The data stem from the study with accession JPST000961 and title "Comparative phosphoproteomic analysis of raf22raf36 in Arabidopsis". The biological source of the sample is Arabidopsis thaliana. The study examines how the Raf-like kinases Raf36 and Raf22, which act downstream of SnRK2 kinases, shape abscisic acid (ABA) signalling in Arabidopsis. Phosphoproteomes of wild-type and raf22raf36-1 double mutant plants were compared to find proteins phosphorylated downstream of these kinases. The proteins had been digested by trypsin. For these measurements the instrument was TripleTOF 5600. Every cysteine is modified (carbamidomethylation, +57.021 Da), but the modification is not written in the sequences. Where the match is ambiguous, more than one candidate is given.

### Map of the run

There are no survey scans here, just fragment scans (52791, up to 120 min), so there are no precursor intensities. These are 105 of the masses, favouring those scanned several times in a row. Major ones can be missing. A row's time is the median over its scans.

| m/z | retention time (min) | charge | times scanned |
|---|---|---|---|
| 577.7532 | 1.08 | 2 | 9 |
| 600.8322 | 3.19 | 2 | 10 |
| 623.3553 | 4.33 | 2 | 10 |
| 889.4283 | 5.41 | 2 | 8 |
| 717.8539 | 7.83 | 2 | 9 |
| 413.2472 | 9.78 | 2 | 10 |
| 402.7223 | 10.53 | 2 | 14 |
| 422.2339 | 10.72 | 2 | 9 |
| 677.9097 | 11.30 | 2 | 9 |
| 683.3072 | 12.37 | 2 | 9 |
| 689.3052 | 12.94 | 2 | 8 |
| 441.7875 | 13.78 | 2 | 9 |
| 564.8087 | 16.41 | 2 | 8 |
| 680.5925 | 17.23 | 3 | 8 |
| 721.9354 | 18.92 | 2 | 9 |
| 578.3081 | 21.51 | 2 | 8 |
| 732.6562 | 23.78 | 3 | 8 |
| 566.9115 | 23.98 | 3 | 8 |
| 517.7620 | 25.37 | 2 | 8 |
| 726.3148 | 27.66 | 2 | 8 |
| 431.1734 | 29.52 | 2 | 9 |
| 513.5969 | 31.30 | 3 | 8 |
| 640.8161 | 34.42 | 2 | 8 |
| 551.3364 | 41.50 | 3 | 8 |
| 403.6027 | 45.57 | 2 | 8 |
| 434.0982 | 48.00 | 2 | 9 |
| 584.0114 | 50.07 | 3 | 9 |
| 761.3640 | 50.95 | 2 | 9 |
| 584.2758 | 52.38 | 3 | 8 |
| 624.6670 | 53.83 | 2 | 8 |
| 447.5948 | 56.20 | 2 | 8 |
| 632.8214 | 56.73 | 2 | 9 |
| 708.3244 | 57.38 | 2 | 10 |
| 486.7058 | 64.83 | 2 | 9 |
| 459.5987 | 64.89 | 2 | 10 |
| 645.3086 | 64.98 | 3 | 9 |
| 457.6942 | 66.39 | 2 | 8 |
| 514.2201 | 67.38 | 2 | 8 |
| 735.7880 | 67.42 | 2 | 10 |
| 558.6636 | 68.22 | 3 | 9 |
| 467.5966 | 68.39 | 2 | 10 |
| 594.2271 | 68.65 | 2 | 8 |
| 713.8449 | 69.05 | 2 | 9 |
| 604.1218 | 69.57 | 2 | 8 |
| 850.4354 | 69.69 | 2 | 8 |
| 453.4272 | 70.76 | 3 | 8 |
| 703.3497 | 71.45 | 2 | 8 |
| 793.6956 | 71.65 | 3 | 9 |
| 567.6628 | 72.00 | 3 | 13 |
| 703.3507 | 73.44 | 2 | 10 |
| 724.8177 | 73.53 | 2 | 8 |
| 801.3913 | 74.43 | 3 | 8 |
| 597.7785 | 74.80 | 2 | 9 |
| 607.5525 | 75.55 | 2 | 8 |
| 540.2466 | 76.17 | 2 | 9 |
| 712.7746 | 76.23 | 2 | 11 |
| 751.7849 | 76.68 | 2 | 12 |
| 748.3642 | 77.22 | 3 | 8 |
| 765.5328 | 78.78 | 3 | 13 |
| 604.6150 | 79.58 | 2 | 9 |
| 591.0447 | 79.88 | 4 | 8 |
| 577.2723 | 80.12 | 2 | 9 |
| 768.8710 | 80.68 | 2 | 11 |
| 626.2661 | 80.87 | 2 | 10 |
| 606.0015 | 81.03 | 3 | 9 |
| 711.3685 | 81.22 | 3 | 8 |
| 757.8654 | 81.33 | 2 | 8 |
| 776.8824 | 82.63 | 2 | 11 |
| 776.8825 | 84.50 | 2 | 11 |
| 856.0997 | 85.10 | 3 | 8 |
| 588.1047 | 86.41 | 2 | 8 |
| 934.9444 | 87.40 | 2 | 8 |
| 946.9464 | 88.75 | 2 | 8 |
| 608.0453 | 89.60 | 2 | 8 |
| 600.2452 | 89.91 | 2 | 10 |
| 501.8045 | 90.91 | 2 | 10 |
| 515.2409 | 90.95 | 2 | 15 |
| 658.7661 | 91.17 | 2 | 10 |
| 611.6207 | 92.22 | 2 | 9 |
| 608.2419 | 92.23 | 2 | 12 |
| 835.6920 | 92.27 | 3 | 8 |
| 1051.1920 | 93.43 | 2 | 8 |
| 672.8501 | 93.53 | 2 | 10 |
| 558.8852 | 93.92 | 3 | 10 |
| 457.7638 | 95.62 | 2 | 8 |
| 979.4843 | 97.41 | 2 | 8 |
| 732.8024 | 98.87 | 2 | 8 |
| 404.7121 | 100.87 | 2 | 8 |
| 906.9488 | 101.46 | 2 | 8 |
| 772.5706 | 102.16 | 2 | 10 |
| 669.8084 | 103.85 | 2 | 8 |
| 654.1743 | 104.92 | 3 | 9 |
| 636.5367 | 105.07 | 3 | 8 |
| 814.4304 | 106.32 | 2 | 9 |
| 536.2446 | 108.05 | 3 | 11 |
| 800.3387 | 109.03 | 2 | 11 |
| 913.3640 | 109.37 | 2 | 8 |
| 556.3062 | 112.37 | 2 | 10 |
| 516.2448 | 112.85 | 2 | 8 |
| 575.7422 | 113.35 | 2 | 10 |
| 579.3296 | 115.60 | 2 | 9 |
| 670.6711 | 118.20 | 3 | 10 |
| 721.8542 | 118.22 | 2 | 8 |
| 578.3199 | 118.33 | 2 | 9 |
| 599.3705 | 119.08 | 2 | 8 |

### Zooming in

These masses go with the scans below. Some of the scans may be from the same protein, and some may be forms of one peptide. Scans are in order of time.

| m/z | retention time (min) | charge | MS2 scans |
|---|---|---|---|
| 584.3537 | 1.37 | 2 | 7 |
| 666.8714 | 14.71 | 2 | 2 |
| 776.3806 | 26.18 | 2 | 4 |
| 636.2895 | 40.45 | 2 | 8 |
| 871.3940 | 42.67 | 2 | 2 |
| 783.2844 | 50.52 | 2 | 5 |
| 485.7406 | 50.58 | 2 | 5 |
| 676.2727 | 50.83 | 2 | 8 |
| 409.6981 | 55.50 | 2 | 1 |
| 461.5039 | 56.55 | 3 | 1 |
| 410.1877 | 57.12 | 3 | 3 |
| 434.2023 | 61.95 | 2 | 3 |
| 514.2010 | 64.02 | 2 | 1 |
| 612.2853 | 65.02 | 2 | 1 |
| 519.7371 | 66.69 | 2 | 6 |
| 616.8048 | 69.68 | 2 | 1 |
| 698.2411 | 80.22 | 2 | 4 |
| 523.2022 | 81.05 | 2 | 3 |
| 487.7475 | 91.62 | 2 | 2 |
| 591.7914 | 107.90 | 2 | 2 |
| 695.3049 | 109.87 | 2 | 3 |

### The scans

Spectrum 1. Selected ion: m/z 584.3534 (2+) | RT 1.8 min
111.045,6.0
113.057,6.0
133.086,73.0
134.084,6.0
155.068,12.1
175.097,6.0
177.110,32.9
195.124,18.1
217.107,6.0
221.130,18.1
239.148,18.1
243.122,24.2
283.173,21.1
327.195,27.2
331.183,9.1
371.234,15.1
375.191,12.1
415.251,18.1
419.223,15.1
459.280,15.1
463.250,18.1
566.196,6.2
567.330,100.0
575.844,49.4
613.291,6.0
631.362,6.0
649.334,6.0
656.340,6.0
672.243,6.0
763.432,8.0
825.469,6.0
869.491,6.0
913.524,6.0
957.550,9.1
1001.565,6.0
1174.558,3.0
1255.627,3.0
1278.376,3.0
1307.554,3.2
Call: unassigned

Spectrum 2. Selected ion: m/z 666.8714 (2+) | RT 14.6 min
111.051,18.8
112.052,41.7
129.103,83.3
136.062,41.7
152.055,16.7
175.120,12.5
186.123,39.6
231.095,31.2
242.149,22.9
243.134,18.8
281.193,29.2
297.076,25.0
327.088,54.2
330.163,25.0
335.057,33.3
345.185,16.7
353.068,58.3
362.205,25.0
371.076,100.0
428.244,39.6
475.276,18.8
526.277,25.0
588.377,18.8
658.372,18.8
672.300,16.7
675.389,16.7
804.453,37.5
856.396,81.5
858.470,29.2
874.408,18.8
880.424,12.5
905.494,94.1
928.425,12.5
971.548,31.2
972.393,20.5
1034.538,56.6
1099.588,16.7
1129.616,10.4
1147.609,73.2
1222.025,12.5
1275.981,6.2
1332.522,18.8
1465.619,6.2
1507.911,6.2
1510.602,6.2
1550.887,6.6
Call: GKLETESLLQSK
Est. probability: 99%
Protein: Chloroplast stem-loop binding protein of 41 kDa b, chloroplastic (CSP41B, Q9SA52)
Fragment assignments:
111.051,18.8 unknown
112.052,41.7 unknown
129.103,83.3 y1-H2O
136.062,41.7 unknown
152.055,16.7 unknown
175.120,12.5 unknown
186.123,39.6 b2
231.095,31.2 unknown
242.149,22.9 unknown
243.134,18.8 unknown
281.193,29.2 b3-H2O
297.076,25.0 unknown
327.088,54.2 unknown
330.163,25.0 unknown
335.057,33.3 unknown
345.185,16.7 unknown
353.068,58.3 unknown
362.205,25.0 y3
371.076,100.0 unknown
428.244,39.6 b4
475.276,18.8 unknown
526.277,25.0 unknown
588.377,18.8 y5
658.372,18.8 y6-NH3
672.300,16.7 unknown
675.389,16.7 unknown
804.453,37.5 y7
856.396,81.5 unknown
858.470,29.2 b8
874.408,18.8 unknown
880.424,12.5 unknown
905.494,94.1 y8
928.425,12.5 unknown
971.548,31.2 b9
972.393,20.5 unknown
1034.538,56.6 y9
1099.588,16.7 b10
1129.616,10.4 y10-H2O
1147.609,73.2 y10
1222.025,12.5 unknown
1275.981,6.2 unknown
1332.522,18.8 unknown
1465.619,6.2 unknown
1507.911,6.2 unknown
1510.602,6.2 unknown
1550.887,6.6 unknown

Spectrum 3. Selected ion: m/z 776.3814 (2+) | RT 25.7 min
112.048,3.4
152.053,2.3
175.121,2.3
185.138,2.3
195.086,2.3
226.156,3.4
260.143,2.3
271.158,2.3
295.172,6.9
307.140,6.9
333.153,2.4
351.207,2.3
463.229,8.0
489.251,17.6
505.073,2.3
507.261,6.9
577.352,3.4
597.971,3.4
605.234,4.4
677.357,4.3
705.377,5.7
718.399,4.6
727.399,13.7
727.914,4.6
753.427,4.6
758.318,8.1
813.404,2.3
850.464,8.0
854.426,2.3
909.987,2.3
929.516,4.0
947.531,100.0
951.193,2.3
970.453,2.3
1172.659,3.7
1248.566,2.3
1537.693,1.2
Call: [Gln->pyro-Glu]-QTS[Phospho]PKPPPSPSPLR
Est. probability: 70%
Other candidates: [Gln->pyro-Glu]-QT[Phospho]SPKPPPSPSPLR (20%)
Protein: UDP-glucuronic acid decarboxylase 5 (UXS5, Q9SN95)
Fragment assignments under the best match:
112.048,3.4 unknown
152.053,2.3 unknown
175.121,2.3 y1
185.138,2.3 unknown
195.086,2.3 unknown
226.156,3.4 internal PK
260.143,2.3 unknown
271.158,2.3 unknown
295.172,6.9 unknown
307.140,6.9 unknown
333.153,2.4 unknown
351.207,2.3 unknown
463.229,8.0 unknown
489.251,17.6 unknown
505.073,2.3 unknown
507.261,6.9 b5-H3PO4
577.352,3.4 unknown
597.971,3.4 unknown
605.234,4.4 b5
677.357,4.3 unknown
705.377,5.7 unknown
718.399,4.6 unknown
727.399,13.7 p-H3PO4^2
727.914,4.6 unknown
753.427,4.6 y7
758.318,8.1 unknown
813.404,2.3 unknown
850.464,8.0 y8
854.426,2.3 unknown
909.987,2.3 unknown
929.516,4.0 y9-H2O
947.531,100.0 y9
951.193,2.3 unknown
970.453,2.3 unknown
1172.659,3.7 y11
1248.566,2.3 unknown
1537.693,1.2 unknown

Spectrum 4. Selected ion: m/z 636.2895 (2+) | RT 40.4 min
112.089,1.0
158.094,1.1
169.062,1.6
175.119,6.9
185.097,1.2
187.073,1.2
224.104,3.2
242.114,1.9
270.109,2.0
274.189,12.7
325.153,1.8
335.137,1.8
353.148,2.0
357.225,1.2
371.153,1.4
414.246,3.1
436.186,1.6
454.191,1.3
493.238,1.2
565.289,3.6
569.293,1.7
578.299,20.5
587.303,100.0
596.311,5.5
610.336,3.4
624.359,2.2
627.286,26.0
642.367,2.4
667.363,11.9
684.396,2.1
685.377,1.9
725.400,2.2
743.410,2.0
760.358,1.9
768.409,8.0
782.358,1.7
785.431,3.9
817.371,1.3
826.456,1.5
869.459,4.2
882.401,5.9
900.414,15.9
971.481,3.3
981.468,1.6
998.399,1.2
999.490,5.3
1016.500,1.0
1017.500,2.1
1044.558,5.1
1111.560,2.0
Call: EGTTTGGRGT[Phospho]VR
Est. probability: 99%
Protein: Thylakoid soluble phosphoprotein (F13I12.120, Q9SD66)
Fragment assignments:
112.089,1.0 unknown
158.094,1.1 y1-NH3
169.062,1.6 b2-H2O
175.119,6.9 y1
185.097,1.2 unknown
187.073,1.2 b2
224.104,3.2 unknown
242.114,1.9 unknown
270.109,2.0 b3-H2O
274.189,12.7 y2
325.153,1.8 unknown
335.137,1.8 unknown
353.148,2.0 unknown
357.225,1.2 y3-H3PO4
371.153,1.4 b4-H2O
414.246,3.1 y4-H3PO4
436.186,1.6 unknown
454.191,1.3 unknown
493.238,1.2 unknown
565.289,3.6 unknown
569.293,1.7 unknown
578.299,20.5 unknown
587.303,100.0 p-H3PO4^2
596.311,5.5 unknown
610.336,3.4 unknown
624.359,2.2 unknown
627.286,26.0 p-H2O^2
642.367,2.4 unknown
667.363,11.9 unknown
684.396,2.1 y7-H3PO4
685.377,1.9 unknown
725.400,2.2 unknown
743.410,2.0 unknown
760.358,1.9 b8
768.409,8.0 unknown
782.358,1.7 y7
785.431,3.9 y8-H3PO4
817.371,1.3 b9
826.456,1.5 unknown
869.459,4.2 unknown
882.401,5.9 unknown
900.414,15.9 b10-H3PO4
971.481,3.3 unknown
981.468,1.6 unknown
998.399,1.2 b10
999.490,5.3 b11-H3PO4
1016.500,1.0 unknown
1017.500,2.1 unknown
1044.558,5.1 y11-H3PO4
1111.560,2.0 unknown

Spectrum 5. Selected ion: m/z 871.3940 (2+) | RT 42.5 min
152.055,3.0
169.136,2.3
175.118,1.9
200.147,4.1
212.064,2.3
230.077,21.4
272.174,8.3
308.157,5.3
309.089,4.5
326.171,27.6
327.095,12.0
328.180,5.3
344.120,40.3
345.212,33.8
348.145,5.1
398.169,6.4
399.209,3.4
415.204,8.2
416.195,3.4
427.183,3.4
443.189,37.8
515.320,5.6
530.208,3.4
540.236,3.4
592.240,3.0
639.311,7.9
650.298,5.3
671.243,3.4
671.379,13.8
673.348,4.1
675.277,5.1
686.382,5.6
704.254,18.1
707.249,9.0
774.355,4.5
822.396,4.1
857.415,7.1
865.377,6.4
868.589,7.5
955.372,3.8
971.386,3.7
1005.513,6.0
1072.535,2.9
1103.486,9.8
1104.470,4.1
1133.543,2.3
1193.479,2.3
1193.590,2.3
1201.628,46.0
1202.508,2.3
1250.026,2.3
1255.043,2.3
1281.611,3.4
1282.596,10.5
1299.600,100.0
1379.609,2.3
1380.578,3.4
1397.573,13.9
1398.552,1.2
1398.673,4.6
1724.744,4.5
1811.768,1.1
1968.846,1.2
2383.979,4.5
Call: DNNVPVS[Phospho]YSGNGIPTK
Est. probability: 60%
Other candidates: DNNVPVSYS[Phospho]GNGIPTK (35%)
Protein: Uncharacterized TPR repeat-containing protein At2g32450 (At2g32450, Q8S8L9)
Fragment assignments under the best match:
152.055,3.0 unknown
169.136,2.3 unknown
175.118,1.9 unknown
200.147,4.1 unknown
212.064,2.3 b2-H2O
230.077,21.4 b2
272.174,8.3 unknown
308.157,5.3 unknown
309.089,4.5 unknown
326.171,27.6 unknown
327.095,12.0 b3-NH3
328.180,5.3 unknown
344.120,40.3 b3
345.212,33.8 y3
348.145,5.1 unknown
398.169,6.4 unknown
399.209,3.4 unknown
415.204,8.2 unknown
416.195,3.4 unknown
427.183,3.4 unknown
443.189,37.8 b4
515.320,5.6 y5
530.208,3.4 unknown
540.236,3.4 b5
592.240,3.0 unknown
639.311,7.9 b6
650.298,5.3 y12^2
671.243,3.4 internal PVS[Phospho]YSG
671.379,13.8 unknown
673.348,4.1 unknown
675.277,5.1 unknown
686.382,5.6 y7
704.254,18.1 unknown
707.249,9.0 unknown
774.355,4.5 unknown
822.396,4.1 p-H3PO4^2
857.415,7.1 unknown
865.377,6.4 unknown
868.589,7.5 unknown
955.372,3.8 unknown
971.386,3.7 unknown
1005.513,6.0 y10-H3PO4
1072.535,2.9 unknown
1103.486,9.8 y10
1104.470,4.1 unknown
1133.543,2.3 unknown
1193.479,2.3 unknown
1193.590,2.3 unknown
1201.628,46.0 y12-H3PO4
1202.508,2.3 unknown
1250.026,2.3 unknown
1255.043,2.3 unknown
1281.611,3.4 unknown
1282.596,10.5 unknown
1299.600,100.0 y12
1379.609,2.3 unknown
1380.578,3.4 unknown
1397.573,13.9 b13
1398.552,1.2 unknown
1398.673,4.6 y13
1724.744,4.5 unknown
1811.768,1.1 unknown
1968.846,1.2 unknown
2383.979,4.5 unknown

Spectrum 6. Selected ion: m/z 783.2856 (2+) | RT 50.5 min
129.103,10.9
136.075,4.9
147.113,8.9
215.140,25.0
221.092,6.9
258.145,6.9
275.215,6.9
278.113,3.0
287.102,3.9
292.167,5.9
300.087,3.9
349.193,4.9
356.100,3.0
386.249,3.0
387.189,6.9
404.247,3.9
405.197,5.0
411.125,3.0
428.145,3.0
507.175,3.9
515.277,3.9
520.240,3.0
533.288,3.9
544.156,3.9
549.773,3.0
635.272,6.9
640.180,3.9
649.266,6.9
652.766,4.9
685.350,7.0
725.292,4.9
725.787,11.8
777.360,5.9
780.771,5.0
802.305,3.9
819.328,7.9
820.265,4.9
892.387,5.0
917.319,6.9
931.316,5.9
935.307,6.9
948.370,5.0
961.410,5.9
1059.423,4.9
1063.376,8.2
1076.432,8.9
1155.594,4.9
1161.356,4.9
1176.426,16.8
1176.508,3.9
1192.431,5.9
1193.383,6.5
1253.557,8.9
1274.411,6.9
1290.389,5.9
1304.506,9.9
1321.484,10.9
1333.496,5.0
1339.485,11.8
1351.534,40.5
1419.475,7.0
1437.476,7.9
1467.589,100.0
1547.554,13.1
Call: KYGGNDS[Phospho]DEDEEK
Est. probability: 99%
Protein: Uncharacterized protein At5g39570 (At5g39570, Q9FKA5)
Fragment assignments:
129.103,10.9 y1-H2O
136.075,4.9 Y immonium
147.113,8.9 y1
215.140,25.0 unknown
221.092,6.9 unknown
258.145,6.9 y2-H2O
275.215,6.9 unknown
278.113,3.0 internal YGG
287.102,3.9 internal GND
292.167,5.9 b2
300.087,3.9 unknown
349.193,4.9 b3
356.100,3.0 unknown
386.249,3.0 unknown
387.189,6.9 y3-H2O
404.247,3.9 unknown
405.197,5.0 y3
411.125,3.0 unknown
428.145,3.0 unknown
507.175,3.9 unknown
515.277,3.9 unknown
520.240,3.0 unknown
533.288,3.9 unknown
544.156,3.9 unknown
549.773,3.0 unknown
635.272,6.9 b6
640.180,3.9 unknown
649.266,6.9 y5
652.766,4.9 unknown
685.350,7.0 unknown
725.292,4.9 unknown
725.787,11.8 unknown
777.360,5.9 unknown
780.771,5.0 unknown
802.305,3.9 unknown
819.328,7.9 b8-H3PO4
820.265,4.9 unknown
892.387,5.0 unknown
917.319,6.9 b8
931.316,5.9 unknown
935.307,6.9 unknown
948.370,5.0 b9-H3PO4
961.410,5.9 unknown
1059.423,4.9 unknown
1063.376,8.2 b10-H3PO4
1076.432,8.9 unknown
1155.594,4.9 unknown
1161.356,4.9 b10
1176.426,16.8 y11-H3PO4
1176.508,3.9 unknown
1192.431,5.9 b11-H3PO4
1193.383,6.5 unknown
1253.557,8.9 unknown
1274.411,6.9 y11
1290.389,5.9 unknown
1304.506,9.9 unknown
1321.484,10.9 b12-H3PO4
1333.496,5.0 unknown
1339.485,11.8 y12-H3PO4
1351.534,40.5 unknown
1419.475,7.0 b12
1437.476,7.9 y12
1467.589,100.0 unknown
1547.554,13.1 unknown

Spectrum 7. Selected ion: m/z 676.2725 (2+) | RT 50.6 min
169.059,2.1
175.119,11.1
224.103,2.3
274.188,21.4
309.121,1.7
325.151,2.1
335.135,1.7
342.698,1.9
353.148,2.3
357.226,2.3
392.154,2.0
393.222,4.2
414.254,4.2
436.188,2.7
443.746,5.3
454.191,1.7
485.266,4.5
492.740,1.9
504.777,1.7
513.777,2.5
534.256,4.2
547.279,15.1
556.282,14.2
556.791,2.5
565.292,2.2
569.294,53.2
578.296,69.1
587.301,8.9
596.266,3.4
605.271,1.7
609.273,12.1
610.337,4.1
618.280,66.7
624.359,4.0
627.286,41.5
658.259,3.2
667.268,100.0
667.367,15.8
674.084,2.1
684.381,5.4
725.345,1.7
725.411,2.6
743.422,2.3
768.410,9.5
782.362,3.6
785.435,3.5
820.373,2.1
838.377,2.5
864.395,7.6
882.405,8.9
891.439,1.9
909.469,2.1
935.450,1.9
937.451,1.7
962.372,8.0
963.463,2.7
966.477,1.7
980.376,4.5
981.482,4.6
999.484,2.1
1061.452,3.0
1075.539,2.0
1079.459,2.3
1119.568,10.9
Relative to scan 4, the neutral mass is about 79.97 Da heavier. Shared peaks include scan 4's y1, y2 and y7.
Call: EGT[Phospho]TTGGRGT[Phospho]VR
Est. probability: 98%
Protein: Thylakoid soluble phosphoprotein (F13I12.120, Q9SD66)
Fragment assignments:
169.059,2.1 b2-H2O
175.119,11.1 y1
224.103,2.3 unknown
274.188,21.4 y2
309.121,1.7 unknown
325.151,2.1 unknown
335.135,1.7 unknown
342.698,1.9 y7-H3PO4^2
353.148,2.3 unknown
357.226,2.3 y3-H3PO4
392.154,2.0 unknown
393.222,4.2 y8-H3PO4^2
414.254,4.2 unknown
436.188,2.7 unknown
443.746,5.3 y9-H3PO4^2
454.191,1.7 unknown
485.266,4.5 unknown
492.740,1.9 y9^2
504.777,1.7 unknown
513.777,2.5 unknown
534.256,4.2 y10-H3PO4^2
547.279,15.1 unknown
556.282,14.2 unknown
556.791,2.5 unknown
565.292,2.2 unknown
569.294,53.2 unknown
578.296,69.1 unknown
587.301,8.9 unknown
596.266,3.4 unknown
605.271,1.7 unknown
609.273,12.1 unknown
610.337,4.1 unknown
618.280,66.7 unknown
624.359,4.0 unknown
627.286,41.5 p-H3PO4^2
658.259,3.2 unknown
667.268,100.0 p-H2O^2
667.367,15.8 unknown
674.084,2.1 unknown
684.381,5.4 y7-H3PO4
725.345,1.7 y6
725.411,2.6 unknown
743.422,2.3 unknown
768.410,9.5 unknown
782.362,3.6 y7
785.435,3.5 y8-H3PO4
820.373,2.1 unknown
838.377,2.5 unknown
864.395,7.6 unknown
882.405,8.9 unknown
891.439,1.9 unknown
909.469,2.1 unknown
935.450,1.9 unknown
937.451,1.7 unknown
962.372,8.0 unknown
963.463,2.7 unknown
966.477,1.7 unknown
980.376,4.5 b10-H3PO4
981.482,4.6 unknown
999.484,2.1 unknown
1061.452,3.0 unknown
1075.539,2.0 unknown
1079.459,2.3 b11-H3PO4
1119.568,10.9 unknown

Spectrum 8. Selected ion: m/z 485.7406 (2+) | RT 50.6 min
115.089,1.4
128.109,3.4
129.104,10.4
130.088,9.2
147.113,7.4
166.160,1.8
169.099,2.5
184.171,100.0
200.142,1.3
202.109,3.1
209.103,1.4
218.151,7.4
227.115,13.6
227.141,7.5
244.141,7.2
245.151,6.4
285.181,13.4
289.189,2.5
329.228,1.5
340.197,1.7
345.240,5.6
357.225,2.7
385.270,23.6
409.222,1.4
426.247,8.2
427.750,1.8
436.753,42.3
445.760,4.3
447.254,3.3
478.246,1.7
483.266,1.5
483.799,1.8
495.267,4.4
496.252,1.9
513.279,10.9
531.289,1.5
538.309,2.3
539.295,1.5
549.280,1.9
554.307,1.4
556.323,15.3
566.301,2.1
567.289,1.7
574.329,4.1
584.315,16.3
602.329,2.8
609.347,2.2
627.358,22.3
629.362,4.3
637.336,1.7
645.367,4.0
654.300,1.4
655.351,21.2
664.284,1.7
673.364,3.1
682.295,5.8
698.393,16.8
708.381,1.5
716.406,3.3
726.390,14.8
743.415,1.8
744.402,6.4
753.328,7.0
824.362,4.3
Call: SRLS[Phospho]SAAAK
Est. probability: 95%
Protein: Small ribosomal subunit protein eS6z (RPS6A, O48549)
Fragment assignments:
115.089,1.4 unknown
128.109,3.4 unknown
129.104,10.4 y1-H2O
130.088,9.2 y1-NH3
147.113,7.4 y1
166.160,1.8 unknown
169.099,2.5 unknown
184.171,100.0 unknown
200.142,1.3 y2-H2O
202.109,3.1 unknown
209.103,1.4 unknown
218.151,7.4 y2
227.115,13.6 b2-NH3
227.141,7.5 unknown
244.141,7.2 b2
245.151,6.4 unknown
285.181,13.4 unknown
289.189,2.5 y3
329.228,1.5 a3
340.197,1.7 b3-NH3
345.240,5.6 unknown
357.225,2.7 b3
385.270,23.6 unknown
409.222,1.4 unknown
426.247,8.2 b4-H3PO4
427.750,1.8 unknown
436.753,42.3 p-H3PO4^2
445.760,4.3 unknown
447.254,3.3 y5
478.246,1.7 unknown
483.266,1.5 unknown
483.799,1.8 unknown
495.267,4.4 unknown
496.252,1.9 unknown
513.279,10.9 b5-H3PO4
531.289,1.5 unknown
538.309,2.3 unknown
539.295,1.5 unknown
549.280,1.9 unknown
554.307,1.4 unknown
556.323,15.3 unknown
566.301,2.1 unknown
567.289,1.7 unknown
574.329,4.1 unknown
584.315,16.3 b6-H3PO4
602.329,2.8 unknown
609.347,2.2 unknown
627.358,22.3 unknown
629.362,4.3 y7-H3PO4
637.336,1.7 unknown
645.367,4.0 unknown
654.300,1.4 a6
655.351,21.2 b7-H3PO4
664.284,1.7 b6-H2O
673.364,3.1 unknown
682.295,5.8 b6
698.393,16.8 unknown
708.381,1.5 unknown
716.406,3.3 unknown
726.390,14.8 b8-H3PO4
743.415,1.8 unknown
744.402,6.4 unknown
753.328,7.0 b7
824.362,4.3 b8

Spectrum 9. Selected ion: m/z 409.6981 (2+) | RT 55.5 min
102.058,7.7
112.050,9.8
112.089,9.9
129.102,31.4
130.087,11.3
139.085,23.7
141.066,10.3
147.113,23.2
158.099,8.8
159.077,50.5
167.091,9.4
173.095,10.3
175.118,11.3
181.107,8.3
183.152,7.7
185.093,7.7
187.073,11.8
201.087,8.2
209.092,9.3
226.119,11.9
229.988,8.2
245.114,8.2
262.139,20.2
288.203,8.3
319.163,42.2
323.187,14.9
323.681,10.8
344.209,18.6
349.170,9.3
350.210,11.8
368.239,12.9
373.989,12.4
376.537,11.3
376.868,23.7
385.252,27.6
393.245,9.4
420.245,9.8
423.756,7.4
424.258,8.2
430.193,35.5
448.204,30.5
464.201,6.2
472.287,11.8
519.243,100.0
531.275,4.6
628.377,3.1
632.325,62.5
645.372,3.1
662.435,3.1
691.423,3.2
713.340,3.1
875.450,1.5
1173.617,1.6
Call: DALAEGDK
Est. probability: 99%
Protein: V-type proton ATPase catalytic subunit A (VHA-A, O23654)
Fragment assignments:
102.058,7.7 unknown
112.050,9.8 unknown
112.089,9.9 unknown
129.102,31.4 y1-H2O
130.087,11.3 y1-NH3
139.085,23.7 unknown
141.066,10.3 unknown
147.113,23.2 y1
158.099,8.8 unknown
159.077,50.5 a2
167.091,9.4 unknown
173.095,10.3 unknown
175.118,11.3 unknown
181.107,8.3 unknown
183.152,7.7 unknown
185.093,7.7 unknown
187.073,11.8 b2
201.087,8.2 internal AE
209.092,9.3 unknown
226.119,11.9 unknown
229.988,8.2 unknown
245.114,8.2 y2-NH3
262.139,20.2 y2
288.203,8.3 unknown
319.163,42.2 y3
323.187,14.9 unknown
323.681,10.8 unknown
344.209,18.6 unknown
349.170,9.3 unknown
350.210,11.8 unknown
368.239,12.9 unknown
373.989,12.4 unknown
376.537,11.3 unknown
376.868,23.7 unknown
385.252,27.6 unknown
393.245,9.4 unknown
420.245,9.8 unknown
423.756,7.4 unknown
424.258,8.2 unknown
430.193,35.5 y4-H2O
448.204,30.5 y4
464.201,6.2 unknown
472.287,11.8 unknown
519.243,100.0 y5
531.275,4.6 unknown
628.377,3.1 unknown
632.325,62.5 y6
645.372,3.1 unknown
662.435,3.1 unknown
691.423,3.2 unknown
713.340,3.1 unknown
875.450,1.5 unknown
1173.617,1.6 unknown

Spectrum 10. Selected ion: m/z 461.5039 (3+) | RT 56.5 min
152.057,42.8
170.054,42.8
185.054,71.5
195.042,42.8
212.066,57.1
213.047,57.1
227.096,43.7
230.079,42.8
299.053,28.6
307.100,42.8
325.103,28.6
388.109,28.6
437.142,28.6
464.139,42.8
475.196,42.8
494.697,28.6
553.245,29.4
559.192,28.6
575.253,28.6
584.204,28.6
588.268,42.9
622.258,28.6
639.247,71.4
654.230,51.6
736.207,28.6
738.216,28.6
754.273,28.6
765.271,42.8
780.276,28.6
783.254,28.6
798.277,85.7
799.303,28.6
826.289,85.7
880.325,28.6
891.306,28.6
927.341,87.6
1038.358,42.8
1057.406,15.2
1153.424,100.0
Call: not identified

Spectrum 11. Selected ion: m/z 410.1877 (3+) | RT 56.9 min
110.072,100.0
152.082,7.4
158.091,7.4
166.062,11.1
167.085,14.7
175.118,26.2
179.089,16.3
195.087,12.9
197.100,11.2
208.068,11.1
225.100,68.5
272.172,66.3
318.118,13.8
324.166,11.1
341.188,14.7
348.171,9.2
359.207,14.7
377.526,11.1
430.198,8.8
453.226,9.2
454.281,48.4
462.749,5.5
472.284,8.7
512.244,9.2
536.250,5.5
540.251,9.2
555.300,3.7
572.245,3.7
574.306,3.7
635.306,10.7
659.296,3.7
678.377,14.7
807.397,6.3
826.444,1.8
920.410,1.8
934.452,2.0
Call: SHVESHIS[Phospho]PR
Est. probability: 95%
Other candidates: SHVES[Phospho]HISPR (5%)
Protein: Jasmonate-induced oxygenase 2 (JOX2, Q9FFF6) (or a close relative)
Fragment assignments under the best match:
110.072,100.0 H immonium
152.082,7.4 unknown
158.091,7.4 y1-NH3
166.062,11.1 unknown
167.085,14.7 unknown
175.118,26.2 y1
179.089,16.3 unknown
195.087,12.9 unknown
197.100,11.2 a2
208.068,11.1 unknown
225.100,68.5 b2
272.172,66.3 y2
318.118,13.8 unknown
324.166,11.1 b3
341.188,14.7 y3-H3PO4
348.171,9.2 unknown
359.207,14.7 unknown
377.526,11.1 p-H3PO4^3
430.198,8.8 b8-H3PO4^2
453.226,9.2 unknown
454.281,48.4 y4-H3PO4
462.749,5.5 unknown
472.284,8.7 unknown
512.244,9.2 a5
536.250,5.5 unknown
540.251,9.2 b5
555.300,3.7 unknown
572.245,3.7 unknown
574.306,3.7 unknown
635.306,10.7 unknown
659.296,3.7 b6-H2O
678.377,14.7 y6-H3PO4
807.397,6.3 y7-H3PO4
826.444,1.8 unknown
920.410,1.8 unknown
934.452,2.0 unknown

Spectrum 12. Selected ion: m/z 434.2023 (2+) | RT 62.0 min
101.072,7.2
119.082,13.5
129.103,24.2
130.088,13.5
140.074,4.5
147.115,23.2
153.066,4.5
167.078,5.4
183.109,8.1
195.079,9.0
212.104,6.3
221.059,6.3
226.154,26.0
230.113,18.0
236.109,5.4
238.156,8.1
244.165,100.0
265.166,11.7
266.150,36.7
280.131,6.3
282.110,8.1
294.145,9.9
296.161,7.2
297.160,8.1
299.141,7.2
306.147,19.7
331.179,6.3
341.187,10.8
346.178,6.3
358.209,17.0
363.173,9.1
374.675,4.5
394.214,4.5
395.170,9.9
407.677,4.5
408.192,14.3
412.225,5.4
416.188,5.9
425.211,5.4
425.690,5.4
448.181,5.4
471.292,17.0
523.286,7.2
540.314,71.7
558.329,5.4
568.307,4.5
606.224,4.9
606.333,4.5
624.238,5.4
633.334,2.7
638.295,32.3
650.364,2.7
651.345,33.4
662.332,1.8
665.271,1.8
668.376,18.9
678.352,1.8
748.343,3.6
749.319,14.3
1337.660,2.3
Call: TQS[Phospho]LNPK
Est. probability: 99%
Protein: Vacuolar protein sorting-associated protein 9A (VPS9A, Q9LT31)
Fragment assignments:
101.072,7.2 Q immonium
119.082,13.5 unknown
129.103,24.2 y1-H2O
130.088,13.5 y1-NH3
140.074,4.5 unknown
147.115,23.2 y1
153.066,4.5 unknown
167.078,5.4 unknown
183.109,8.1 unknown
195.079,9.0 unknown
212.104,6.3 b2-H2O
221.059,6.3 unknown
226.154,26.0 y2-H2O
230.113,18.0 b2
236.109,5.4 unknown
238.156,8.1 unknown
244.165,100.0 y2
265.166,11.7 unknown
266.150,36.7 unknown
280.131,6.3 unknown
282.110,8.1 unknown
294.145,9.9 unknown
296.161,7.2 unknown
297.160,8.1 unknown
299.141,7.2 unknown
306.147,19.7 unknown
331.179,6.3 unknown
341.187,10.8 unknown
346.178,6.3 unknown
358.209,17.0 y3
363.173,9.1 unknown
374.675,4.5 y6-H2O^2
394.214,4.5 unknown
395.170,9.9 unknown
407.677,4.5 unknown
408.192,14.3 unknown
412.225,5.4 unknown
416.188,5.9 unknown
425.211,5.4 unknown
425.690,5.4 p-NH3^2
448.181,5.4 unknown
471.292,17.0 y4
523.286,7.2 unknown
540.314,71.7 y5-H3PO4
558.329,5.4 unknown
568.307,4.5 unknown
606.224,4.9 b5-H2O
606.333,4.5 unknown
624.238,5.4 b5
633.334,2.7 unknown
638.295,32.3 y5
650.364,2.7 unknown
651.345,33.4 unknown
662.332,1.8 unknown
665.271,1.8 unknown
668.376,18.9 y6-H3PO4
678.352,1.8 unknown
748.343,3.6 y6-H2O
749.319,14.3 y6-NH3
1337.660,2.3 unknown

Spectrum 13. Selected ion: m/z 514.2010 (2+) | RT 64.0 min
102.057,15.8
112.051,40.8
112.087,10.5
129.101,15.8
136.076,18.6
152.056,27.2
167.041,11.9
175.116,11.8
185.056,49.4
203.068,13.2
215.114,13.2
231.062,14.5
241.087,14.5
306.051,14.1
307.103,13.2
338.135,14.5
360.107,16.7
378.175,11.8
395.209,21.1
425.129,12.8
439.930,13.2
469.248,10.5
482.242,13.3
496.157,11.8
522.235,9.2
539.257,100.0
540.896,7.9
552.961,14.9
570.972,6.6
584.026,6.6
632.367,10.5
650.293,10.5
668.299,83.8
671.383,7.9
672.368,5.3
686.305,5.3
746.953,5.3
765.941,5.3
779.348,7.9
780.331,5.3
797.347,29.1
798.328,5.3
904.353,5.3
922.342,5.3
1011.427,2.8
Call: DDEEGSYGR
Est. probability: 99%
Protein: Uncharacterized protein At5g39570 (At5g39570, Q9FKA5)
Fragment assignments:
102.057,15.8 E immonium
112.051,40.8 unknown
112.087,10.5 R-NH3 immonium
129.101,15.8 unknown
136.076,18.6 Y immonium
152.056,27.2 unknown
167.041,11.9 unknown
175.116,11.8 y1
185.056,49.4 unknown
203.068,13.2 a2
215.114,13.2 y2-NH3
231.062,14.5 b2
241.087,14.5 unknown
306.051,14.1 unknown
307.103,13.2 unknown
338.135,14.5 unknown
360.107,16.7 b3
378.175,11.8 y3-NH3
395.209,21.1 y3
425.129,12.8 unknown
439.930,13.2 unknown
469.248,10.5 unknown
482.242,13.3 y4
496.157,11.8 unknown
522.235,9.2 y5-NH3
539.257,100.0 y5
540.896,7.9 unknown
552.961,14.9 unknown
570.972,6.6 unknown
584.026,6.6 unknown
632.367,10.5 unknown
650.293,10.5 y6-H2O
668.299,83.8 y6
671.383,7.9 unknown
672.368,5.3 unknown
686.305,5.3 unknown
746.953,5.3 unknown
765.941,5.3 unknown
779.348,7.9 unknown
780.331,5.3 y7-NH3
797.347,29.1 y7
798.328,5.3 unknown
904.353,5.3 unknown
922.342,5.3 unknown
1011.427,2.8 unknown

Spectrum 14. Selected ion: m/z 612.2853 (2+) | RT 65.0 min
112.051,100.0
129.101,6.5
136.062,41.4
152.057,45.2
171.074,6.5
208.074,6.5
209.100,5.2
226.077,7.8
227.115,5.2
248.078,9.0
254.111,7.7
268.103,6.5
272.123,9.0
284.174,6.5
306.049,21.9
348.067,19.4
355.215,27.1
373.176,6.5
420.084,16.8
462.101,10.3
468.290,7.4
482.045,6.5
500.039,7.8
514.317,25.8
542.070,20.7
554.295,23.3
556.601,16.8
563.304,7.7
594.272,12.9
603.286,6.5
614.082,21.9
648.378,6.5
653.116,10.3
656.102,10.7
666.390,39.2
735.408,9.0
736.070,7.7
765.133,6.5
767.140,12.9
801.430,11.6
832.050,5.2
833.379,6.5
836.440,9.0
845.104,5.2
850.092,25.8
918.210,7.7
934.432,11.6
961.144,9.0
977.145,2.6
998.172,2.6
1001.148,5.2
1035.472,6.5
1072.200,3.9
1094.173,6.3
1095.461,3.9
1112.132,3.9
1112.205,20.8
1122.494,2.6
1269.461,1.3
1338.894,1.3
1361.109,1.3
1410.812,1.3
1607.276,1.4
Call: TSTTS[Phospho]PTIAHK
Est. probability: 99%
Protein: hypothetical protein (AT9943_LOCUS13066, A0A7G2EW72)
Fragment assignments:
112.051,100.0 unknown
129.101,6.5 y1-H2O
136.062,41.4 unknown
152.057,45.2 unknown
171.074,6.5 b2-H2O
208.074,6.5 unknown
209.100,5.2 unknown
226.077,7.8 unknown
227.115,5.2 unknown
248.078,9.0 unknown
254.111,7.7 unknown
268.103,6.5 unknown
272.123,9.0 b3-H2O
284.174,6.5 y2
306.049,21.9 unknown
348.067,19.4 unknown
355.215,27.1 y3
373.176,6.5 b4-H2O
420.084,16.8 unknown
462.101,10.3 unknown
468.290,7.4 y4
482.045,6.5 unknown
500.039,7.8 unknown
514.317,25.8 unknown
542.070,20.7 unknown
554.295,23.3 unknown
556.601,16.8 unknown
563.304,7.7 p-H3PO4^2
594.272,12.9 unknown
603.286,6.5 p-H2O^2
614.082,21.9 unknown
648.378,6.5 y6-H2O
653.116,10.3 unknown
656.102,10.7 unknown
666.390,39.2 y6
735.408,9.0 y7-H3PO4
736.070,7.7 unknown
765.133,6.5 unknown
767.140,12.9 unknown
801.430,11.6 unknown
832.050,5.2 unknown
833.379,6.5 y7
836.440,9.0 unknown
845.104,5.2 unknown
850.092,25.8 unknown
918.210,7.7 unknown
934.432,11.6 y8
961.144,9.0 unknown
977.145,2.6 unknown
998.172,2.6 unknown
1001.148,5.2 unknown
1035.472,6.5 y9
1072.200,3.9 unknown
1094.173,6.3 unknown
1095.461,3.9 unknown
1112.132,3.9 unknown
1112.205,20.8 unknown
1122.494,2.6 y10
1269.461,1.3 unknown
1338.894,1.3 unknown
1361.109,1.3 unknown
1410.812,1.3 unknown
1607.276,1.4 unknown

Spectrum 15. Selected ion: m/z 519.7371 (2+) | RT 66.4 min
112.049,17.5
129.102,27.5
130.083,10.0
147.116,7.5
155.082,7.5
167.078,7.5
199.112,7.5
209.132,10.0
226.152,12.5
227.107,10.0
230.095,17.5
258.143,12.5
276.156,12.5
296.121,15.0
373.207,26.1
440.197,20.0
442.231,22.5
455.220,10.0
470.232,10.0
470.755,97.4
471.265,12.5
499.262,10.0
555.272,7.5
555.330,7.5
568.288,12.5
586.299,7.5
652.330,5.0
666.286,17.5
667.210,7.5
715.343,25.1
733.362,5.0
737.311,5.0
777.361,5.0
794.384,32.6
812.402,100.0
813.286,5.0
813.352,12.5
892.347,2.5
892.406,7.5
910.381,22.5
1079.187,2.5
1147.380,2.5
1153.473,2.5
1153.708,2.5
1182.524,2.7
Call: KPCLS[Phospho]PEK
Est. probability: 99%
Protein: hypothetical protein (AT9943_LOCUS13066, A0A7G2EW72)
Fragment assignments:
112.049,17.5 unknown
129.102,27.5 y1-H2O
130.083,10.0 unknown
147.116,7.5 y1
155.082,7.5 unknown
167.078,7.5 unknown
199.112,7.5 unknown
209.132,10.0 b2-NH3
226.152,12.5 b2
227.107,10.0 unknown
230.095,17.5 unknown
258.143,12.5 y2-H2O
276.156,12.5 y2
296.121,15.0 unknown
373.207,26.1 y3
440.197,20.0 unknown
442.231,22.5 y4-H3PO4
455.220,10.0 unknown
470.232,10.0 unknown
470.755,97.4 p-H3PO4^2
471.265,12.5 unknown
499.262,10.0 b4
555.272,7.5 unknown
555.330,7.5 unknown
568.288,12.5 b5-H3PO4
586.299,7.5 unknown
652.330,5.0 unknown
666.286,17.5 unknown
667.210,7.5 unknown
715.343,25.1 y6-H3PO4
733.362,5.0 unknown
737.311,5.0 unknown
777.361,5.0 unknown
794.384,32.6 b7-H3PO4
812.402,100.0 y7-H3PO4
813.286,5.0 unknown
813.352,12.5 unknown
892.347,2.5 b7
892.406,7.5 unknown
910.381,22.5 y7
1079.187,2.5 unknown
1147.380,2.5 unknown
1153.473,2.5 unknown
1153.708,2.5 unknown
1182.524,2.7 unknown

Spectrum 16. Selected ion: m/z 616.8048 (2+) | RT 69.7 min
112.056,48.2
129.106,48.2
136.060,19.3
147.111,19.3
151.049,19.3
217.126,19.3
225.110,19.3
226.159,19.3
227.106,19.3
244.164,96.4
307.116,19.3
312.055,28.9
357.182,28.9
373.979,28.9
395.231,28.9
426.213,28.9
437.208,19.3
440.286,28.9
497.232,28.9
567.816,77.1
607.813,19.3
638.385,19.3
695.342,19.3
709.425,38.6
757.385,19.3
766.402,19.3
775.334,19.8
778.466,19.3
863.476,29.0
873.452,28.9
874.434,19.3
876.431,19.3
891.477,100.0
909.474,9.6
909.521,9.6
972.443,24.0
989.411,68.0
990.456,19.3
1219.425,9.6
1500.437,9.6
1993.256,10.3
Call: GGKNS[Phospho]APTPVPK
Est. probability: 98%
Protein: Thylakoid soluble phosphoprotein (F13I12.120, Q9SD66)
Fragment assignments:
112.056,48.2 unknown
129.106,48.2 unknown
136.060,19.3 unknown
147.111,19.3 y1
151.049,19.3 unknown
217.126,19.3 unknown
225.110,19.3 unknown
226.159,19.3 unknown
227.106,19.3 unknown
244.164,96.4 y2
307.116,19.3 unknown
312.055,28.9 unknown
357.182,28.9 b4
373.979,28.9 unknown
395.231,28.9 unknown
426.213,28.9 b5-H3PO4
437.208,19.3 unknown
440.286,28.9 y4
497.232,28.9 unknown
567.816,77.1 p-H3PO4^2
607.813,19.3 unknown
638.385,19.3 y6
695.342,19.3 b8-H3PO4
709.425,38.6 y7
757.385,19.3 unknown
766.402,19.3 unknown
775.334,19.8 unknown
778.466,19.3 unknown
863.476,29.0 unknown
873.452,28.9 unknown
874.434,19.3 unknown
876.431,19.3 y8
891.477,100.0 b10-H3PO4
909.474,9.6 unknown
909.521,9.6 unknown
972.443,24.0 y9-H2O
989.411,68.0 unknown
990.456,19.3 y9
1219.425,9.6 unknown
1500.437,9.6 unknown
1993.256,10.3 unknown

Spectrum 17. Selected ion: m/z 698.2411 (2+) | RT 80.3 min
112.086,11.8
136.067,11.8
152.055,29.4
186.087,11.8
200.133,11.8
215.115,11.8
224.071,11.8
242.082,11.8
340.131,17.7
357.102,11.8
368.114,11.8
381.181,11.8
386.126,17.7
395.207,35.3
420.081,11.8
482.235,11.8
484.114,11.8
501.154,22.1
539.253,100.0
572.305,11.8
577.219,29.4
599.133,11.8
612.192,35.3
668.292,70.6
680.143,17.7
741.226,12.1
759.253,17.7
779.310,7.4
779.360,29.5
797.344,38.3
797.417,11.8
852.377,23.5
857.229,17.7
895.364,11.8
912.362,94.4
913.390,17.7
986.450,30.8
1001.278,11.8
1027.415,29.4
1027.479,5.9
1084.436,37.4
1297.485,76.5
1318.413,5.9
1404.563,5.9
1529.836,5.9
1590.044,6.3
Against scan 13, the neutral mass is about 368.08 Da heavier. The peaks in common include scan 13's y3, y4, y5, y6 and y7. Shifted by that mass: that scan's b2 to 599.133 (b6 here).
Call: SGS[Phospho]GDDEEGSYGR
Est. probability: 75%
Other candidates: S[Phospho]GSGDDEEGSYGR (20%)
Protein: Uncharacterized protein At5g39570 (At5g39570, Q9FKA5)
Fragment assignments under the best match:
112.086,11.8 R-NH3 immonium
136.067,11.8 unknown
152.055,29.4 unknown
186.087,11.8 unknown
200.133,11.8 unknown
215.115,11.8 y2-NH3
224.071,11.8 unknown
242.082,11.8 unknown
340.131,17.7 unknown
357.102,11.8 unknown
368.114,11.8 unknown
381.181,11.8 unknown
386.126,17.7 b5-H3PO4
395.207,35.3 y3
420.081,11.8 unknown
482.235,11.8 y4
484.114,11.8 b5
501.154,22.1 b6-H3PO4
539.253,100.0 y5
572.305,11.8 unknown
577.219,29.4 y11-H3PO4^2
599.133,11.8 b6
612.192,35.3 unknown
668.292,70.6 y6
680.143,17.7 unknown
741.226,12.1 unknown
759.253,17.7 b8-H3PO4
779.310,7.4 unknown
779.360,29.5 unknown
797.344,38.3 y7
797.417,11.8 unknown
852.377,23.5 unknown
857.229,17.7 b8
895.364,11.8 unknown
912.362,94.4 y8
913.390,17.7 unknown
986.450,30.8 unknown
1001.278,11.8 b10
1027.415,29.4 y9
1027.479,5.9 unknown
1084.436,37.4 y10
1297.485,76.5 unknown
1318.413,5.9 unknown
1404.563,5.9 unknown
1529.836,5.9 unknown
1590.044,6.3 unknown

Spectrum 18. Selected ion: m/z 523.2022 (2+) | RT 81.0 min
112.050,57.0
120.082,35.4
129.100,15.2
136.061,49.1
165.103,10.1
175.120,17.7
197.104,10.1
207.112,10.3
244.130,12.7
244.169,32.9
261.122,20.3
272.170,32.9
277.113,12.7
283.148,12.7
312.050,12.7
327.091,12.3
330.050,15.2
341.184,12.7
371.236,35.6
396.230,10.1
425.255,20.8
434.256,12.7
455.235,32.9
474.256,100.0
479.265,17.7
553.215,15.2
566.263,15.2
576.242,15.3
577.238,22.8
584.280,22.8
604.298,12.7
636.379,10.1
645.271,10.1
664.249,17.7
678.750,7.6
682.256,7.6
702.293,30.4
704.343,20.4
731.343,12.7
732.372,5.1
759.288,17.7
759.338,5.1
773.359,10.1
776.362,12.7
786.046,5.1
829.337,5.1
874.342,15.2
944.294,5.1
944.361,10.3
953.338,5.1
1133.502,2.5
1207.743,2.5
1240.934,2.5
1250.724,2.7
Call: ESFENS[Phospho]PR
Est. probability: 99%
Protein: Arginine-aspartate-rich RNA binding protein-like (LUC7RL, P94088)
Fragment assignments:
112.050,57.0 unknown
120.082,35.4 F immonium
129.100,15.2 unknown
136.061,49.1 unknown
165.103,10.1 unknown
175.120,17.7 y1
197.104,10.1 unknown
207.112,10.3 unknown
244.130,12.7 unknown
244.169,32.9 unknown
261.122,20.3 unknown
272.170,32.9 y2
277.113,12.7 y4^2
283.148,12.7 unknown
312.050,12.7 unknown
327.091,12.3 unknown
330.050,15.2 unknown
341.184,12.7 unknown
371.236,35.6 unknown
396.230,10.1 unknown
425.255,20.8 unknown
434.256,12.7 unknown
455.235,32.9 y4-H3PO4
474.256,100.0 unknown
479.265,17.7 unknown
553.215,15.2 y4
566.263,15.2 unknown
576.242,15.3 unknown
577.238,22.8 unknown
584.280,22.8 y5-H3PO4
604.298,12.7 unknown
636.379,10.1 unknown
645.271,10.1 unknown
664.249,17.7 y5-H2O
678.750,7.6 unknown
682.256,7.6 y5
702.293,30.4 unknown
704.343,20.4 unknown
731.343,12.7 y6-H3PO4
732.372,5.1 unknown
759.288,17.7 unknown
759.338,5.1 unknown
773.359,10.1 unknown
776.362,12.7 unknown
786.046,5.1 unknown
829.337,5.1 y6
874.342,15.2 unknown
944.294,5.1 unknown
944.361,10.3 unknown
953.338,5.1 unknown
1133.502,2.5 unknown
1207.743,2.5 unknown
1240.934,2.5 unknown
1250.724,2.7 unknown

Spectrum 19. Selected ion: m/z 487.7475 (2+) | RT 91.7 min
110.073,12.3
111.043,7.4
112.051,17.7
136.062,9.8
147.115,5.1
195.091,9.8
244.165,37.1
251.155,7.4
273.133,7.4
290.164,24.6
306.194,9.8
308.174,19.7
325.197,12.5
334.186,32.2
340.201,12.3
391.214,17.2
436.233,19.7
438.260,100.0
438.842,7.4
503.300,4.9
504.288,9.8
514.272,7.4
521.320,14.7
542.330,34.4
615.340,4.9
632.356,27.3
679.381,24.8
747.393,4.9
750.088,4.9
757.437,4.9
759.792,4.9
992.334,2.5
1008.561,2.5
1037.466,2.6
Call: unassigned

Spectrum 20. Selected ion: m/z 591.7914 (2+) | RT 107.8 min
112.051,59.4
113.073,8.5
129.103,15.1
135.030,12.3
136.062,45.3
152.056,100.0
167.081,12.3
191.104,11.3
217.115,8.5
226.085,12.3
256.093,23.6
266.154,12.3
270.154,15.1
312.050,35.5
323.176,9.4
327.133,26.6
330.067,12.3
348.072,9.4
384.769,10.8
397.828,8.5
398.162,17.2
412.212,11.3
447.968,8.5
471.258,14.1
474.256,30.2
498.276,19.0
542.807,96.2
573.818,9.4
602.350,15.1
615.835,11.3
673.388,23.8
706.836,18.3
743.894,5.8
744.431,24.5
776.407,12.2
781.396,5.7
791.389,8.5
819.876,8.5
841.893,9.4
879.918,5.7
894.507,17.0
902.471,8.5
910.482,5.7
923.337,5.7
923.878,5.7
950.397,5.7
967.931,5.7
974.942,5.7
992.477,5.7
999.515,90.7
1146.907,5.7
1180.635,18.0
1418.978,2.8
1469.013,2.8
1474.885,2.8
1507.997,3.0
Call: LS[Phospho]SAAAKPSVTA
Est. probability: 75%
Other candidates: LSS[Phospho]AAAKPSVTA (25%)
Protein: Small ribosomal subunit protein eS6z (RPS6A, O48549)
Fragment assignments under the best match:
112.051,59.4 unknown
113.073,8.5 unknown
129.103,15.1 unknown
135.030,12.3 unknown
136.062,45.3 unknown
152.056,100.0 unknown
167.081,12.3 unknown
191.104,11.3 y2
217.115,8.5 unknown
226.085,12.3 unknown
256.093,23.6 unknown
266.154,12.3 unknown
270.154,15.1 unknown
312.050,35.5 unknown
323.176,9.4 unknown
327.133,26.6 unknown
330.067,12.3 unknown
348.072,9.4 unknown
384.769,10.8 unknown
397.828,8.5 unknown
398.162,17.2 unknown
412.212,11.3 unknown
447.968,8.5 unknown
471.258,14.1 unknown
474.256,30.2 y5
498.276,19.0 b11-H3PO4^2
542.807,96.2 p-H3PO4^2
573.818,9.4 unknown
602.350,15.1 y6
615.835,11.3 unknown
673.388,23.8 y7
706.836,18.3 unknown
743.894,5.8 unknown
744.431,24.5 y8
776.407,12.2 unknown
781.396,5.7 unknown
791.389,8.5 unknown
819.876,8.5 unknown
841.893,9.4 unknown
879.918,5.7 unknown
894.507,17.0 b10-H3PO4
902.471,8.5 unknown
910.482,5.7 unknown
923.337,5.7 unknown
923.878,5.7 unknown
950.397,5.7 unknown
967.931,5.7 unknown
974.942,5.7 unknown
992.477,5.7 b10
999.515,90.7 unknown
1146.907,5.7 unknown
1180.635,18.0 unknown
1418.978,2.8 unknown
1469.013,2.8 unknown
1474.885,2.8 unknown
1507.997,3.0 unknown

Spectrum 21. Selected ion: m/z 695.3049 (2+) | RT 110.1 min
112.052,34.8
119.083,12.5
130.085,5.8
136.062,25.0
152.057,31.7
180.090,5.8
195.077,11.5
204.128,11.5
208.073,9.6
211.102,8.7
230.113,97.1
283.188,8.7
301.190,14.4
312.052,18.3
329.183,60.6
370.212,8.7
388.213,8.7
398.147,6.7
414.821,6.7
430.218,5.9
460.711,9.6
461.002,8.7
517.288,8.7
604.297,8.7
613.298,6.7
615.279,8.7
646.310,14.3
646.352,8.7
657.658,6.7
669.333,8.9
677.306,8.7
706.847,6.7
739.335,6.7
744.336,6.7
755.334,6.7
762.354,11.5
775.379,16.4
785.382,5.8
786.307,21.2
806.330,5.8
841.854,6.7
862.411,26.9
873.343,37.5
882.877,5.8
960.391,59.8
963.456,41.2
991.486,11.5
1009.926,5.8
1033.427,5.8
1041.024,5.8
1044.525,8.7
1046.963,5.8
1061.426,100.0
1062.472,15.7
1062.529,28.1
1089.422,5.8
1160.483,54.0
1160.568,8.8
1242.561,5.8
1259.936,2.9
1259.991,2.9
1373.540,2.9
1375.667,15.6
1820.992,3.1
Call: TQVTSSGGGFS[Phospho]PGK
Est. probability: 98%
Protein: hypothetical protein (AT9943_LOCUS6168, A0A7G2E6Q3)
Fragment assignments:
112.052,34.8 unknown
119.083,12.5 unknown
130.085,5.8 y1-NH3
136.062,25.0 unknown
152.057,31.7 unknown
180.090,5.8 unknown
195.077,11.5 unknown
204.128,11.5 unknown
208.073,9.6 unknown
211.102,8.7 unknown
230.113,97.1 b2
283.188,8.7 unknown
301.190,14.4 y3
312.052,18.3 unknown
329.183,60.6 b3
370.212,8.7 y4-H3PO4
388.213,8.7 unknown
398.147,6.7 unknown
414.821,6.7 unknown
430.218,5.9 unknown
460.711,9.6 unknown
461.002,8.7 unknown
517.288,8.7 unknown
604.297,8.7 b6
613.298,6.7 unknown
615.279,8.7 unknown
646.310,14.3 p-H3PO4^2
646.352,8.7 unknown
657.658,6.7 unknown
669.333,8.9 unknown
677.306,8.7 unknown
706.847,6.7 unknown
739.335,6.7 unknown
744.336,6.7 unknown
755.334,6.7 unknown
762.354,11.5 unknown
775.379,16.4 y9-H3PO4
785.382,5.8 unknown
786.307,21.2 y8
806.330,5.8 unknown
841.854,6.7 unknown
862.411,26.9 y10-H3PO4
873.343,37.5 y9
882.877,5.8 unknown
960.391,59.8 y10
963.456,41.2 y11-H3PO4
991.486,11.5 unknown
1009.926,5.8 unknown
1033.427,5.8 unknown
1041.024,5.8 unknown
1044.525,8.7 unknown
1046.963,5.8 unknown
1061.426,100.0 y11
1062.472,15.7 unknown
1062.529,28.1 y12-H3PO4
1089.422,5.8 b11
1160.483,54.0 y12
1160.568,8.8 unknown
1242.561,5.8 unknown
1259.936,2.9 unknown
1259.991,2.9 unknown
1373.540,2.9 unknown
1375.667,15.6 unknown
1820.992,3.1 unknown

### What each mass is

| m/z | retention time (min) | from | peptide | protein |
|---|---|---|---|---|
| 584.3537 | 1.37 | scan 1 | not assigned | - |
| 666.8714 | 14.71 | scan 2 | GKLETESLLQSK | CSP41B |
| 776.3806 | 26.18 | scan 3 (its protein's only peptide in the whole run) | [Gln->pyro-Glu]-QTS[Phospho]PKPPPSPSPLR (site uncertain) | UXS5 (rests on one peptide) |
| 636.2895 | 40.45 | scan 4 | EGTTTGGRGT[Phospho]VR | F13I12.120 |
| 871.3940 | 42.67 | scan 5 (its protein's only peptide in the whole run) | DNNVPVS[Phospho]YSGNGIPTK (site uncertain) | At2g32450 (rests on one peptide) |
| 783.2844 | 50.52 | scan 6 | KYGGNDS[Phospho]DEDEEK | At5g39570 |
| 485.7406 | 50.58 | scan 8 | SRLS[Phospho]SAAAK | RPS6A |
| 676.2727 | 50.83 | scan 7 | EGT[Phospho]TTGGRGT[Phospho]VR | F13I12.120 |
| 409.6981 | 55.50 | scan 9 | DALAEGDK | VHA-A |
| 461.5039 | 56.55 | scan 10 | not assigned | - |
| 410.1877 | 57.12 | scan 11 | SHVESHIS[Phospho]PR (site uncertain) | JOX2 (or a close relative) |
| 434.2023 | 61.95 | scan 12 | TQS[Phospho]LNPK | VPS9A |
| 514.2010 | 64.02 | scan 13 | DDEEGSYGR | At5g39570 |
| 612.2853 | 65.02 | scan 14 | TSTTS[Phospho]PTIAHK | hypothetical protein (A0A7G2EW72) |
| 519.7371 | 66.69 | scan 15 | KPCLS[Phospho]PEK | hypothetical protein (A0A7G2EW72) |
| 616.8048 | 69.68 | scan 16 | GGKNS[Phospho]APTPVPK | F13I12.120 |
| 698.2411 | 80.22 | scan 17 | SGS[Phospho]GDDEEGSYGR (site uncertain) | At5g39570 |
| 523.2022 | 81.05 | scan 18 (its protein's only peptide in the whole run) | ESFENS[Phospho]PR | LUC7RL (rests on one peptide) |
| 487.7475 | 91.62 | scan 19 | not assigned | - |
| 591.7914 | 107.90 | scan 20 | LS[Phospho]SAAAKPSVTA (site uncertain) | RPS6A |
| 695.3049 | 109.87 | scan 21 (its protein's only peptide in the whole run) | TQVTSSGGGFS[Phospho]PGK | hypothetical protein (A0A7G2E6Q3) (rests on one peptide) |

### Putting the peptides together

- Scans 4, 7 and 16: 2 peptides of Thylakoid soluble phosphoprotein (F13I12.120, Q9SD66). These scans cover residues 62-85 of its 100 residues.
- Scans 6, 13 and 17: 3 peptides of Uncharacterized protein At5g39570 (At5g39570, Q9FKA5). These scans cover residues 337-349 and 351-363 of its 381 residues.
- Scans 8 and 20: 2 peptides of Small ribosomal subunit protein eS6z (RPS6A, O48549). These scans cover residues 237-250 of its 250 residues.
- Scans 14 and 15: 2 peptides of hypothetical protein (AT9943_LOCUS13066, A0A7G2EW72). These scans cover residues 340-347 and 1301-1311 of its 2445 residues.